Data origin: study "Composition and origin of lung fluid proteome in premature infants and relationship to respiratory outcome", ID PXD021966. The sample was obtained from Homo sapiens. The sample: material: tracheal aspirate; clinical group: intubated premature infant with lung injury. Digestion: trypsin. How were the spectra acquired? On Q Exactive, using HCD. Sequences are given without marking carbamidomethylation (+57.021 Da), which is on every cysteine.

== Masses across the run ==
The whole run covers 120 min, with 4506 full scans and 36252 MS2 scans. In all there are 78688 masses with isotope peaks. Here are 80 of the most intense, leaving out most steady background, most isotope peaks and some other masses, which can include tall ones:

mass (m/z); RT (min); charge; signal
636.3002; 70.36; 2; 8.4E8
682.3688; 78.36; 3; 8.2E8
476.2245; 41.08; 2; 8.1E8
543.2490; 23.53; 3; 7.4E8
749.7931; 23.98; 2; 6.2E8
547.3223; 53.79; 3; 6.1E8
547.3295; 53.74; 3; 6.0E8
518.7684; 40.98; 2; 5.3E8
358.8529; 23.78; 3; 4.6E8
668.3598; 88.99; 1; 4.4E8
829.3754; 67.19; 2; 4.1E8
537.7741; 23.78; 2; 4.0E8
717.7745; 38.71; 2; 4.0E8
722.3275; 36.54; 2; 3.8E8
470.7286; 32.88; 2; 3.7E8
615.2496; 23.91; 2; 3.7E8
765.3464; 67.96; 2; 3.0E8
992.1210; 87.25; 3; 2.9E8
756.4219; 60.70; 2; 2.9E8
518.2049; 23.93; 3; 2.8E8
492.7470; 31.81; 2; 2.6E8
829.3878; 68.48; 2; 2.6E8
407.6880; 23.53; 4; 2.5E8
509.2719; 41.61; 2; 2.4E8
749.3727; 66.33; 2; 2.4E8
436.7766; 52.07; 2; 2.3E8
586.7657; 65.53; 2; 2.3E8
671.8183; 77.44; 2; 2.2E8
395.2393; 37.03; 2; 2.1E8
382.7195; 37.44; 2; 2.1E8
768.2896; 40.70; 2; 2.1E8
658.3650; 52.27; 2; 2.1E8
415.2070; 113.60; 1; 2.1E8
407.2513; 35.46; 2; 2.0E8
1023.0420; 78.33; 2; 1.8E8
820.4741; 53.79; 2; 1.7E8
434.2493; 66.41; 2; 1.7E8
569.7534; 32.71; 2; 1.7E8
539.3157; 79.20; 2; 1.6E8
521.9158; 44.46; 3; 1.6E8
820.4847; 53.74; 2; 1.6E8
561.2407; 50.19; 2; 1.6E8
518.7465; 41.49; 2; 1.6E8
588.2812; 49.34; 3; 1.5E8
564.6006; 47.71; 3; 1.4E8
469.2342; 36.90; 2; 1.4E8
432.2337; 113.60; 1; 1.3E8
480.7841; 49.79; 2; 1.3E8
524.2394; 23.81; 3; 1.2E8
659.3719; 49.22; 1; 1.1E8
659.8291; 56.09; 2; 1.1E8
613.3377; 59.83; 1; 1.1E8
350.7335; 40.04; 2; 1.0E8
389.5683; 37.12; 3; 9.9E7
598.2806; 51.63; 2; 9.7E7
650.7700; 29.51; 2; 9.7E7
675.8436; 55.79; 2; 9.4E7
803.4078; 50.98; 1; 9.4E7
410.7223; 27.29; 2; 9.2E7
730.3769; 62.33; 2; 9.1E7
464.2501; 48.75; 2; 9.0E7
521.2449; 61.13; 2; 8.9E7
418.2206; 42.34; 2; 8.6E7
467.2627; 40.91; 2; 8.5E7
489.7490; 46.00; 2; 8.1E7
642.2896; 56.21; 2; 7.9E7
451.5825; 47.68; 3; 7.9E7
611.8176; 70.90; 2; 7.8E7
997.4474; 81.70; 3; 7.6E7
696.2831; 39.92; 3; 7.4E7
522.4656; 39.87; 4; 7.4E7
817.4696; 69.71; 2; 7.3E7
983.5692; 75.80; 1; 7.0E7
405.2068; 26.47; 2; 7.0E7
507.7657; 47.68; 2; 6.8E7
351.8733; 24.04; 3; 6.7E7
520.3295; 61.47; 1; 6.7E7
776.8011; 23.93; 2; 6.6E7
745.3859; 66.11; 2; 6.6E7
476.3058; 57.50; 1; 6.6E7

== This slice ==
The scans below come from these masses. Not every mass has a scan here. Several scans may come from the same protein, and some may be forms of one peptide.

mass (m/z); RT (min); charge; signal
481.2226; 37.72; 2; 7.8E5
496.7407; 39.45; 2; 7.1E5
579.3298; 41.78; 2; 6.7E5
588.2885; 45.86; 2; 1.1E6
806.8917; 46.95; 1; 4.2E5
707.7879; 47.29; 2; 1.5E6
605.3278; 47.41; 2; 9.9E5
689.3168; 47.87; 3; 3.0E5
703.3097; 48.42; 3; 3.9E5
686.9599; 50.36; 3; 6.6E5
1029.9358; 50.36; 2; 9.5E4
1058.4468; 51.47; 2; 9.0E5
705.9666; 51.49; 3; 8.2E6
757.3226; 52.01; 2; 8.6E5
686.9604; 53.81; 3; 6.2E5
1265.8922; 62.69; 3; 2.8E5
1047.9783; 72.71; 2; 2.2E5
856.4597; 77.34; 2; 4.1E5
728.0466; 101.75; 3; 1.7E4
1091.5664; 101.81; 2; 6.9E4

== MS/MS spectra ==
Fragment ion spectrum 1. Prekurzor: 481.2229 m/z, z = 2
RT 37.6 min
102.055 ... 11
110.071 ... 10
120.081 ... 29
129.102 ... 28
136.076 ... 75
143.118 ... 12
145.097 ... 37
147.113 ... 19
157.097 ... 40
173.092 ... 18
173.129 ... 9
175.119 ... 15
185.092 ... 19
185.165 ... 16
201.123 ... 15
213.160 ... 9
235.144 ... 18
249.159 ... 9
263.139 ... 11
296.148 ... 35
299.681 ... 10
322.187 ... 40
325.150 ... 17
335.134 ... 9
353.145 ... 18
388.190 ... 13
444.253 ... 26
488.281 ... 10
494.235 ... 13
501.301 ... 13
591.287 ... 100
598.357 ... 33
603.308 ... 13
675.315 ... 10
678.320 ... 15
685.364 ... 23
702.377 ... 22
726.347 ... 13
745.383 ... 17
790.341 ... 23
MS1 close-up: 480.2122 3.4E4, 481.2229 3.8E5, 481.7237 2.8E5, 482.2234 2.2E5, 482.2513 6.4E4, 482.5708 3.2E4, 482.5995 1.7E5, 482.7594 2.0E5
Explained peaks:
102.055	a1
120.081	F immonium
175.119	y1
296.148	y5²⁺
322.187	y2
353.145	b4-H2O
388.190	y7²⁺
494.235	y4
591.287	y5
678.320	y6
Hits:
* EGPSPGDFR [99%]

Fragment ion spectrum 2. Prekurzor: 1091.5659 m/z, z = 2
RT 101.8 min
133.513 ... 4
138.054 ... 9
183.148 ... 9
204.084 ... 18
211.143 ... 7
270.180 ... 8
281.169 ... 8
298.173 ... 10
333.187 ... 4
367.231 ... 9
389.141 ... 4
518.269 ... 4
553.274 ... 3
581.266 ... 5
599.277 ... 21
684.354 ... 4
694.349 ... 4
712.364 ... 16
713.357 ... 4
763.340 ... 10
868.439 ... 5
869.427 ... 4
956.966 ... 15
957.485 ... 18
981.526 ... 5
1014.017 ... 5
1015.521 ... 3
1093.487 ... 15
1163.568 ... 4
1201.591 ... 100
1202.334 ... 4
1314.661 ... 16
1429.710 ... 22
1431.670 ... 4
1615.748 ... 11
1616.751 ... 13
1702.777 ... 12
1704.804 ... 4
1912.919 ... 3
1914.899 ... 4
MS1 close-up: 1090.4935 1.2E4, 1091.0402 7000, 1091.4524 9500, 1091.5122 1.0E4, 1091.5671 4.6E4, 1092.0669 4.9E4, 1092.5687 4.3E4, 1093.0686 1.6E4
Explained peaks:
270.180	b3
298.173	internal PLS
333.187	y2
367.231	b4
389.141	internal SWD
518.269	y4
599.277	internal PLSWD
712.364	internal PLSWDI
763.340	y6
868.439	b8
956.966	y16²⁺
981.526	b9
1201.591	y10
1314.661	y11
1429.710	y12
1615.748	y13
1616.751	y13+i
1702.777	y14
1912.919	y16
Hits:
* GVLPLSWDIPELVNMGQWK [90%]

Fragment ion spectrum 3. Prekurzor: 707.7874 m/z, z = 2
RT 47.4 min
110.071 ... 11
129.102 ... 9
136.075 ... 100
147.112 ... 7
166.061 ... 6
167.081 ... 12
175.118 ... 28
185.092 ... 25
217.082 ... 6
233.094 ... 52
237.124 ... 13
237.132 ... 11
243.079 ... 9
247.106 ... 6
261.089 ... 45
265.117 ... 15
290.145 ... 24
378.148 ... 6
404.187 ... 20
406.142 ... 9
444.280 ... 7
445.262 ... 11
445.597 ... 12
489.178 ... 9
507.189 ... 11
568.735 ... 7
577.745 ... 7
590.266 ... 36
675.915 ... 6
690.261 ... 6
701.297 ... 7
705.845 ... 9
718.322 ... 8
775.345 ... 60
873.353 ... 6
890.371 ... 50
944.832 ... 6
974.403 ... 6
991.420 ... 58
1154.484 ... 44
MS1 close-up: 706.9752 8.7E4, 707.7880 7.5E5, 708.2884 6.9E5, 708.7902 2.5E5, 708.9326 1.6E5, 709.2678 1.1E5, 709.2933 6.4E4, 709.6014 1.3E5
Explained peaks:
136.075	Y immonium
175.118	y1
217.082	internal TD
233.094	a2
237.124	internal YT-CO
243.079	b2-H2O
247.106	internal YT-H2O
261.089	b2
265.117	internal YT
290.145	y2
404.187	y3
406.142	b3-H2O
507.189	b4-H2O
568.735	y9-H2O²⁺
577.745	y9²⁺
590.266	y4
701.297	y5-NH3
718.322	y5
775.345	y6
873.353	y7-NH3
890.371	y7
991.420	y8
1154.484	y9
Hits:
* EMYTDGQWNDR [99%]

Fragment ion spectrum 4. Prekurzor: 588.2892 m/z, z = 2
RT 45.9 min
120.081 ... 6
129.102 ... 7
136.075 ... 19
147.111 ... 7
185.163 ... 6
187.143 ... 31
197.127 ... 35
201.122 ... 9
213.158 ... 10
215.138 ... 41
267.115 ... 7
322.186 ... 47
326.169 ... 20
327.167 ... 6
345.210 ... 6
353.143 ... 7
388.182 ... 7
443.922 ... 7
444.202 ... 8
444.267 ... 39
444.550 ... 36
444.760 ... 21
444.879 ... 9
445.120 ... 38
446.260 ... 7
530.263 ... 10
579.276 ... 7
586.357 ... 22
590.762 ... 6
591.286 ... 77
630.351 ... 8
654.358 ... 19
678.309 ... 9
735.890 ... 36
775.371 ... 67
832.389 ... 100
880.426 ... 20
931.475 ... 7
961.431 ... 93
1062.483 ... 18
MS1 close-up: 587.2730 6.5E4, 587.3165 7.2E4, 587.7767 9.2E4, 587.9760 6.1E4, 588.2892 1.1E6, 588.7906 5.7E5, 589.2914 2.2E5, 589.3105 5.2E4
Relative to scan 1, the neutral mass is about 214.13 Da heavier. Shared peaks include that scan's y2, y5 and y6.
Explained peaks:
120.081	F immonium
187.143	a2
197.127	b2-H2O
215.138	b2
322.186	y2
326.169	b3-H2O
579.276	precursor-H2O²⁺
591.286	y5
678.309	y6
775.371	y7
832.389	y8
961.431	y9
1062.483	y10
Hits:
* LTEGPSPGDFR [99%]

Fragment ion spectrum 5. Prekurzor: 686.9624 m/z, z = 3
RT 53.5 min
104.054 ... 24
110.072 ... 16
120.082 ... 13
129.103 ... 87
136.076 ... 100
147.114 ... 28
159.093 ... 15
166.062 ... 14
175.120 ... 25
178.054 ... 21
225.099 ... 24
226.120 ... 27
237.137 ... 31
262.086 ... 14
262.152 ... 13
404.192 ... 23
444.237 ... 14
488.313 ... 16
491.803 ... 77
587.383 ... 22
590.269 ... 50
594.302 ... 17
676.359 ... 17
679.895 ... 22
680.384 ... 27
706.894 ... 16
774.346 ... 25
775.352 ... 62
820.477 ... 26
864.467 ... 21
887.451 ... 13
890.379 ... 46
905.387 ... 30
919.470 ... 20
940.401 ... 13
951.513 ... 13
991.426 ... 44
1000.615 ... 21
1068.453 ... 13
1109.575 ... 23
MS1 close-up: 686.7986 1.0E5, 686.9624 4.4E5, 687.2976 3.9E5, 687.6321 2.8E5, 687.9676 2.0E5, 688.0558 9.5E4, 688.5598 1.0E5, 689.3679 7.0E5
Against scan 3, this peptide measures about 644.31 Da heavier. The peaks in common include scan 3's y1, y3, y4, y6, y7 and y8. Shifted by that mass: that scan's b2 to 905.387 (b7 here).
Explained peaks:
104.054	M immonium
136.076	Y immonium
159.093	W immonium
175.120	y1
404.192	y3
590.269	y4
774.346	b6
775.352	y6
890.379	y7
905.387	b7
991.426	y8
1068.453	b8
Hits:
* KEQCVEMYTDGQWNDR [99%]

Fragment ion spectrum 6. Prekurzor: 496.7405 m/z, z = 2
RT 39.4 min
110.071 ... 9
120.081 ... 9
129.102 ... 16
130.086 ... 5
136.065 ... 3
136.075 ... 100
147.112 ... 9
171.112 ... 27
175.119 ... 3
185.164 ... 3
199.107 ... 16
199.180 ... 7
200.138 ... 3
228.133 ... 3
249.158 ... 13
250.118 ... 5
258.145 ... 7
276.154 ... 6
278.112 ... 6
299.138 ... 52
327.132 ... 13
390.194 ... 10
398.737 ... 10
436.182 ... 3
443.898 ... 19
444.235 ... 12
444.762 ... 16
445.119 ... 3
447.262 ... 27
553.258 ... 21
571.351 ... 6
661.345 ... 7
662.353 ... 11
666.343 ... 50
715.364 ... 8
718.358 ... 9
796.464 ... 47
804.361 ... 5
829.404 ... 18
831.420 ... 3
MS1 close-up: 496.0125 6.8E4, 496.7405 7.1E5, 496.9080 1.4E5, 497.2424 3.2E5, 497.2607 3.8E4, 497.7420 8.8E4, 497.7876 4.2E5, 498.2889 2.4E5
Explained peaks:
129.102	y1-H2O
130.086	y1-NH3
136.075	Y immonium
147.112	y1
250.118	internal YN-CO
258.145	y2-H2O
276.154	y2
278.112	internal YN
299.138	a2
327.132	b2
390.194	y3
553.258	y4
666.343	y5
829.404	y6
Hits:
* YYIYNEK [99%]

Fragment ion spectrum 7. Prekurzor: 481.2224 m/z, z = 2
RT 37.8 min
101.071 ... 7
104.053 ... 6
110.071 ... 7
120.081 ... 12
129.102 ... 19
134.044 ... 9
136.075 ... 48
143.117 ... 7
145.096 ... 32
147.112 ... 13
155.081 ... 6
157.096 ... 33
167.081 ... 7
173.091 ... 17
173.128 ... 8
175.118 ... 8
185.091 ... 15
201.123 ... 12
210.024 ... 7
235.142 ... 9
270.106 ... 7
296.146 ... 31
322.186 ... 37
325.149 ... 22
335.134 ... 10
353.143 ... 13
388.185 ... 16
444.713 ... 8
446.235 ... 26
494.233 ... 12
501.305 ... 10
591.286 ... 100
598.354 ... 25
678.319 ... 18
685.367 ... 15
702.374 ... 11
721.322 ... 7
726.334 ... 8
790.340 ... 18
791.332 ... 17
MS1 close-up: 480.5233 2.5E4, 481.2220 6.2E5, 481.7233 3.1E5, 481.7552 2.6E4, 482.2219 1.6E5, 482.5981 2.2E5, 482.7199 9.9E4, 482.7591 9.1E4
The same precursor as scan 1 and at about the same time. Shared peaks include that scan's y1, y2, y4, y5, y5²⁺, y6 and y7²⁺.
Explained peaks:
120.081	F immonium
175.118	y1
270.106	internal PGD
296.146	y5²⁺
322.186	y2
353.143	b4-H2O
388.185	y7²⁺
494.233	y4
591.286	y5
678.319	y6
Hits:
* EGPSPGDFR [99%]

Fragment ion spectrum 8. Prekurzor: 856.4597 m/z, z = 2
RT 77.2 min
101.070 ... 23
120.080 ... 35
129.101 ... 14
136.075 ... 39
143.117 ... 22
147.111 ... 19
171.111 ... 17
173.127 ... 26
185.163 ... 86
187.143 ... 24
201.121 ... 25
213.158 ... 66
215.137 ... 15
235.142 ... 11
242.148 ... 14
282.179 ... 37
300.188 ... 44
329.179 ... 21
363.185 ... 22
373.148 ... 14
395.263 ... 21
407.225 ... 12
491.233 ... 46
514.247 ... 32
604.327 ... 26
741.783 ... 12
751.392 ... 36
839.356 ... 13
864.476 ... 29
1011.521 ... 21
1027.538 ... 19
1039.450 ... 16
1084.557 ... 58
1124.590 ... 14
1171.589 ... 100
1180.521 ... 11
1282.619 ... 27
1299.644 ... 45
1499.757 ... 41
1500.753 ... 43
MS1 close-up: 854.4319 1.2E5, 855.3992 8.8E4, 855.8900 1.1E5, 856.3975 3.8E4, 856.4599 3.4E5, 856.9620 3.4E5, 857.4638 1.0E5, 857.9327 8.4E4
Explained peaks:
101.070	Q immonium
120.080	F immonium
129.101	y1-H2O
136.075	Y immonium
147.111	y1
173.127	internal SL-CO
185.163	a2
201.121	internal SL
213.158	b2
242.148	internal LQ
282.179	b3-H2O
300.188	b3
329.179	internal SLQ
363.185	y3
395.263	b4-H2O
604.327	y5
751.392	y6
864.476	y7
1027.538	y8
1084.557	y9
1171.589	y10
1282.619	y11-NH3
1299.644	y11
1499.757	y13
1500.753	y13+i
Hits:
* LVSLQSGYLFIQTDK [99%]

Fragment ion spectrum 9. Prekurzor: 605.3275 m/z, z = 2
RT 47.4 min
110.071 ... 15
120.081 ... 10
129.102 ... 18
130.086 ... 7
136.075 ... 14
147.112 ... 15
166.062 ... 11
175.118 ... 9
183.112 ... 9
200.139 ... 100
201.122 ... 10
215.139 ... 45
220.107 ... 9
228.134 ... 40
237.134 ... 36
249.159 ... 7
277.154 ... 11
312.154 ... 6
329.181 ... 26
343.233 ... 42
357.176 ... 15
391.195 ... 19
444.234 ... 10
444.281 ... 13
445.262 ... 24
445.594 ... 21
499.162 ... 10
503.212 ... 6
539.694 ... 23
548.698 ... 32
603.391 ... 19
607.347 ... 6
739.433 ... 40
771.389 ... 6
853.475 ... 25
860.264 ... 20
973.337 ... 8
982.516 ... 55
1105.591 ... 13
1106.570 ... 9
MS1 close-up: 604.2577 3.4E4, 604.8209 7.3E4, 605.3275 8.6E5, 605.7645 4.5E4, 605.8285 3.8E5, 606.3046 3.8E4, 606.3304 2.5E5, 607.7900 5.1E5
Explained peaks:
129.102	y1-H2O
130.086	y1-NH3
147.112	y1
200.139	a2
228.134	b2
329.181	a3
343.233	y3
357.176	b3
739.433	y7
853.475	y8
982.516	y9
Hits:
* NIENPEGIPVK [99%]

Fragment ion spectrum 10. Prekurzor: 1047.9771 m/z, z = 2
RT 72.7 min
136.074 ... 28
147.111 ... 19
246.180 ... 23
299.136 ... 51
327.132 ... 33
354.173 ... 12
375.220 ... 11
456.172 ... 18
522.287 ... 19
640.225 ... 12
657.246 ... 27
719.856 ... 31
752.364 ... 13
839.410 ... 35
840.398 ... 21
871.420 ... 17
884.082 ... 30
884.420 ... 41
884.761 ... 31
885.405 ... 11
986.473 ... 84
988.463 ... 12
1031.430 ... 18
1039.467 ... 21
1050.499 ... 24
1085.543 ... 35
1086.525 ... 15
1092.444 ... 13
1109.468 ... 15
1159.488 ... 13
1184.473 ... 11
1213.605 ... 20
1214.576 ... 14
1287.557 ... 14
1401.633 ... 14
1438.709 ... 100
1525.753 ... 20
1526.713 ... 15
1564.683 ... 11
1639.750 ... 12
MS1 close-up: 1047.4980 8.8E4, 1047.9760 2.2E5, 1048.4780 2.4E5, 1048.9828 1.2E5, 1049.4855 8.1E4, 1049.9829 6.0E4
Explained peaks:
136.074	Y immonium
147.111	y1
246.180	y2
299.136	a2
327.132	b2
354.173	internal PQQ
375.220	y3
456.172	b3
522.287	y4
640.225	b5-NH3
657.246	b5
719.856	y12²⁺
839.410	y7
986.473	y8
1039.467	precursor-NH3²⁺
1085.543	y9
1092.444	b9-NH3
1109.468	b9
1213.605	y10
1438.709	y12
1525.753	y13
Hits:
* YYENSPQQVFSTEFEVK [99%]

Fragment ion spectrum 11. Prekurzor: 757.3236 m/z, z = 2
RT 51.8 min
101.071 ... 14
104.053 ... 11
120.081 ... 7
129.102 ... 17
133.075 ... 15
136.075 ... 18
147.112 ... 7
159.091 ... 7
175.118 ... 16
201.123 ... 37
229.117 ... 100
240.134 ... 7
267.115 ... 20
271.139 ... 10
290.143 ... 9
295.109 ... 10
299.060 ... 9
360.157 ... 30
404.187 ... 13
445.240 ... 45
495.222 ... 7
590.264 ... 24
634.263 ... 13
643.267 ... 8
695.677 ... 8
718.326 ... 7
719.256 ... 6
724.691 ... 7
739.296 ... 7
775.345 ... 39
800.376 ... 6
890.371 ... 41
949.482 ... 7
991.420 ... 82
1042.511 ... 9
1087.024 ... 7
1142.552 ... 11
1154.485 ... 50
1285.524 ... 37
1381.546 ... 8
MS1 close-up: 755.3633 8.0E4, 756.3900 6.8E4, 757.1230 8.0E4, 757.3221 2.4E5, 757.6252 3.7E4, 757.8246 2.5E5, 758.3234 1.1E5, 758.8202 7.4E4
Relative to scan 3, the neutral mass is about 99.07 Da heavier. The peaks in common include that scan's y2, y3, y4, y5, y6, y7, y8 and y9. Shifted by that mass: that scan's b2 to 360.157 (b3 here).
Explained peaks:
101.071	Q immonium
104.053	M immonium
136.075	Y immonium
159.091	W immonium
175.118	y1
201.123	a2
229.117	b2
267.115	internal MY-CO
290.143	y2
295.109	internal MY
360.157	b3
404.187	y3
590.264	y4
634.263	y10-H2O²⁺
643.267	y10²⁺
718.326	y5
739.296	b6
775.345	y6
890.371	y7
991.420	y8
1154.485	y9
1285.524	y10
Hits:
* VEMYTDGQWNDR [99%]

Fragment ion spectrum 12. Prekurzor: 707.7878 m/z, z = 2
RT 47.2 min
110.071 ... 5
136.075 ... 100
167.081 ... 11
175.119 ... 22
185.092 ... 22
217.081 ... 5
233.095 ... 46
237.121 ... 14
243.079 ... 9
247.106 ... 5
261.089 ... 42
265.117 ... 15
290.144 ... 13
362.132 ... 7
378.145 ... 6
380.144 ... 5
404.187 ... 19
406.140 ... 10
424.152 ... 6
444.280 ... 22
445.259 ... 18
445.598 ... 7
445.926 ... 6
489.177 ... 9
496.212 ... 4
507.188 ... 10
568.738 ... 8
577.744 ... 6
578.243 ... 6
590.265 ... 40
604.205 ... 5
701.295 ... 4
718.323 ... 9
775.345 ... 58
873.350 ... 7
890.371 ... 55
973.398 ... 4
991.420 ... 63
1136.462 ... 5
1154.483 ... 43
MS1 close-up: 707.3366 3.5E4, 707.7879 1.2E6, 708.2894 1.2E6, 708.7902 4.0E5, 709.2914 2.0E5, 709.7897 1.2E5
The same precursor as scan 3 and at about the same time. Shared peaks include that scan's y3, y4, y5, y6, y7, y8, y9 and y9²⁺.
Explained peaks:
136.075	Y immonium
175.119	y1
217.081	internal TD
233.095	a2
237.121	internal YT-CO
243.079	b2-H2O
247.106	internal YT-H2O
261.089	b2
265.117	internal YT
290.144	y2
362.132	internal YTD-H2O
380.144	internal YTD
404.187	y3
406.140	b3-H2O
424.152	b3
496.212	y8²⁺
507.188	b4-H2O
568.738	y9-H2O²⁺
577.744	y9²⁺
578.243	y9²⁺+i
590.265	y4
701.295	y5-NH3
718.323	y5
775.345	y6
873.350	y7-NH3
890.371	y7
991.420	y8
1136.462	y9-H2O
1154.483	y9
Hits:
* EMYTDGQWNDR [99%]

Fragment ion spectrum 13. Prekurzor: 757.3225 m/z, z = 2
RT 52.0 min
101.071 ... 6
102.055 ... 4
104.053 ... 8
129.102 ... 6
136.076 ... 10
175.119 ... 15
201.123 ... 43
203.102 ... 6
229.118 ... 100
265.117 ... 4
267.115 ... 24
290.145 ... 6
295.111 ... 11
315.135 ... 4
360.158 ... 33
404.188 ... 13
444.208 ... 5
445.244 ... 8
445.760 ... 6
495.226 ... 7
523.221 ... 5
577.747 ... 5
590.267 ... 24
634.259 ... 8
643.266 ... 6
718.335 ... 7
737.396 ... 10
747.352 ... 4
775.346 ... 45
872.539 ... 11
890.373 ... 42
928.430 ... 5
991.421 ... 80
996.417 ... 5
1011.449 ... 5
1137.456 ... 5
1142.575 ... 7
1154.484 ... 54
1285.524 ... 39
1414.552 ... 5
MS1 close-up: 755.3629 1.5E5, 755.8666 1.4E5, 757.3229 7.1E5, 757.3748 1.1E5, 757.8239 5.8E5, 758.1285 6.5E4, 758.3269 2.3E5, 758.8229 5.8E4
Same precursor as scan 11 and at about the same time. Shared peaks include that scan's y3, y4, y6, y7, y8, y9, y10 and y10²⁺.
Explained peaks:
101.071	Q immonium
102.055	E immonium
104.053	M immonium
136.076	Y immonium
175.119	y1
201.123	a2
229.118	b2
265.117	internal YT
267.115	internal MY-CO
290.145	y2
295.111	internal MY
360.158	b3
404.188	y3
495.226	a4
523.221	b4
577.747	y9²⁺
590.267	y4
634.259	y10-H2O²⁺
643.266	y10²⁺
775.346	y6
890.373	y7
991.421	y8
1137.456	y9-NH3
1154.484	y9
1285.524	y10
Hits:
* VEMYTDGQWNDR [99%]

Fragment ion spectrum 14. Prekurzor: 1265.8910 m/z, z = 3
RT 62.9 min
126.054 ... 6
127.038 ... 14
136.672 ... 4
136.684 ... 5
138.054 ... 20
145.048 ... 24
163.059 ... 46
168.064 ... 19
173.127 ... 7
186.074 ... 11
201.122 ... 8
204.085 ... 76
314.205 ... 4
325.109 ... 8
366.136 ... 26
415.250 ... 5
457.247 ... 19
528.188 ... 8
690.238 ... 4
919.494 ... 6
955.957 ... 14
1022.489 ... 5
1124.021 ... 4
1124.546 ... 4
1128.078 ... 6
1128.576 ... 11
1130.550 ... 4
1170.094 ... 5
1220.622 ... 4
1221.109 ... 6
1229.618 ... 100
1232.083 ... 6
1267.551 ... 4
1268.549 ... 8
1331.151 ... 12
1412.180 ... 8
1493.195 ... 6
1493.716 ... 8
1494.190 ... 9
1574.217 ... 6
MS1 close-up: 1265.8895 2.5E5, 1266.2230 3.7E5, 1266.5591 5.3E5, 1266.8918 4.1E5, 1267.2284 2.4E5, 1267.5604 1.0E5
Explained peaks: no ion series assigned
Hits: no reliable match

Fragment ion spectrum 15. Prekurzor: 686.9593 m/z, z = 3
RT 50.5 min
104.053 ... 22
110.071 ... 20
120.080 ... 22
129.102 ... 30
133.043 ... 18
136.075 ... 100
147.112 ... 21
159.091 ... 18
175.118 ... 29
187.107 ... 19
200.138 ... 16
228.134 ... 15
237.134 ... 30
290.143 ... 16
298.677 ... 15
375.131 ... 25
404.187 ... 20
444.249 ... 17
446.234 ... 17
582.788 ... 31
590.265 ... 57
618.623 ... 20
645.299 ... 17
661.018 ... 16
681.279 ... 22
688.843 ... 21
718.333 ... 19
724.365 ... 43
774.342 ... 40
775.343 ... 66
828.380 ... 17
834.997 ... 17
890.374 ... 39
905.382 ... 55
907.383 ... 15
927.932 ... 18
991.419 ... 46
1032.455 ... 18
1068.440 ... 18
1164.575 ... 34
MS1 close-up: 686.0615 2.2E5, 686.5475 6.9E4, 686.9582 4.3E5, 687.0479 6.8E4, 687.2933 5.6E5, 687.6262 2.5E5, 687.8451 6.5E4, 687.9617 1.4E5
Same precursor as scan 5, but 3 min earlier. Shared peaks include that scan's b7, b8, y1, y3, y4, y6, y7 and y8.
Explained peaks:
104.053	M immonium
133.043	C(cam) immonium
136.075	Y immonium
159.091	W immonium
175.118	y1
290.143	y2
404.187	y3
590.265	y4
645.299	b5
681.279	precursor-NH3³⁺
774.342	b6
775.343	y6
890.374	y7
905.382	b7
991.419	y8
1068.440	b8
Hits:
* KEQCVEMYTDGQWNDR [99%]

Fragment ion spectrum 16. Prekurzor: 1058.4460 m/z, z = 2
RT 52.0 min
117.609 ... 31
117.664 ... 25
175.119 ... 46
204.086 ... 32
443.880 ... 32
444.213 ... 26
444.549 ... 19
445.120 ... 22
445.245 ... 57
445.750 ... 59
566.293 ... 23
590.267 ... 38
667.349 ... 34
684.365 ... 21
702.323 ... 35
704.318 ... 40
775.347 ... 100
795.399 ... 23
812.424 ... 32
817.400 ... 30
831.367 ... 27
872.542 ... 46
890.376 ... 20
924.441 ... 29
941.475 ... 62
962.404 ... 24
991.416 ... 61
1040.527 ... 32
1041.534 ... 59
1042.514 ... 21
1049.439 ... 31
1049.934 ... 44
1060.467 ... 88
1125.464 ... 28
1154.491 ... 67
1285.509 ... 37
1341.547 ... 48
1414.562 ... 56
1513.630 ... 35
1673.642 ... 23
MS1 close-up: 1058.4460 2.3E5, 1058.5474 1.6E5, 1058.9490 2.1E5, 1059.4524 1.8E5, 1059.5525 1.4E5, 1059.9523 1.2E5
Relative to scan 5, this peptide measures about 57.01 Da heavier. Recurring here: scan 5's y1, y4, y6, y7 and y8. Shifted by that mass: that scan's b6 to 831.367 (b7 here), b7 to 962.404 (b8 here), b8 to 1125.464 (b9 here).
Explained peaks:
175.119	y1
590.267	y4
702.323	b6
775.347	y6
831.367	b7
890.376	y7
962.404	b8
991.416	y8
1049.439	precursor-H2O²⁺
1049.934	precursor-NH3²⁺
1125.464	b9
1154.491	y9
1285.509	y10
1341.547	b11
1414.562	y11
1513.630	y12
1673.642	y13
Hits:
* GKEQCVEMYTDGQWNDR [99%]

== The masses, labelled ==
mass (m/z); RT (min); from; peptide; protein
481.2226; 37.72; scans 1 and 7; EGPSPGDFR; SFTPA1 (or a close relative)
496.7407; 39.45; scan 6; YYIYNEK; C3
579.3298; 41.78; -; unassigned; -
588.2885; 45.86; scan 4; LTEGPSPGDFR; SFTPA1 (or a close relative)
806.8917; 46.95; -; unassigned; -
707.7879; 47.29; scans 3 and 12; EMYTDGQWNDR; SFTPA1 (or a close relative)
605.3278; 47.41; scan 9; NIENPEGIPVK; C3
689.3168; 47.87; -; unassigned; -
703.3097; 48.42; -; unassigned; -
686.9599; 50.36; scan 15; KEQCVEMYTDGQWNDR; SFTPA1 (or a close relative)
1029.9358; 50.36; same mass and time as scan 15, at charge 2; KEQCVEMYTDGQWNDR; SFTPA1 (or a close relative)
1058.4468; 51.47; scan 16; GKEQCVEMYTDGQWNDR; SFTPA1 (or a close relative)
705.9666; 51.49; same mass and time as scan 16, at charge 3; GKEQCVEMYTDGQWNDR; SFTPA1 (or a close relative)
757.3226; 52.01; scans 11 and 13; VEMYTDGQWNDR; SFTPA1 (or a close relative)
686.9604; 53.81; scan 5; KEQCVEMYTDGQWNDR; SFTPA1 (or a close relative)
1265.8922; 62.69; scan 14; unassigned; -
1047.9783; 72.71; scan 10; YYENSPQQVFSTEFEVK; C3
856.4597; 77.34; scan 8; LVSLQSGYLFIQTDK; C3
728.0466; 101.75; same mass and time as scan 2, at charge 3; GVLPLSWDIPELVNMGQWK; C3
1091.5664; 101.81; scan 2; GVLPLSWDIPELVNMGQWK; C3

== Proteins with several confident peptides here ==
- Scans 1, 3, 4, 5, 7, 11, 12, 13, 15 and 16: 6 peptides of Pulmonary surfactant-associated protein A1 (SFTPA1, Q8IWL2). These scans cover residues 189-199 and 220-236 of its 248 residues. Each could also come from a close relative.
- Scans 2, 6, 8, 9 and 10: 5 peptides of Complement C3 (C3, P01024). These scans cover residues 122-136, 166-176, 187-205, 209-225 and 243-249 of its 1663 residues.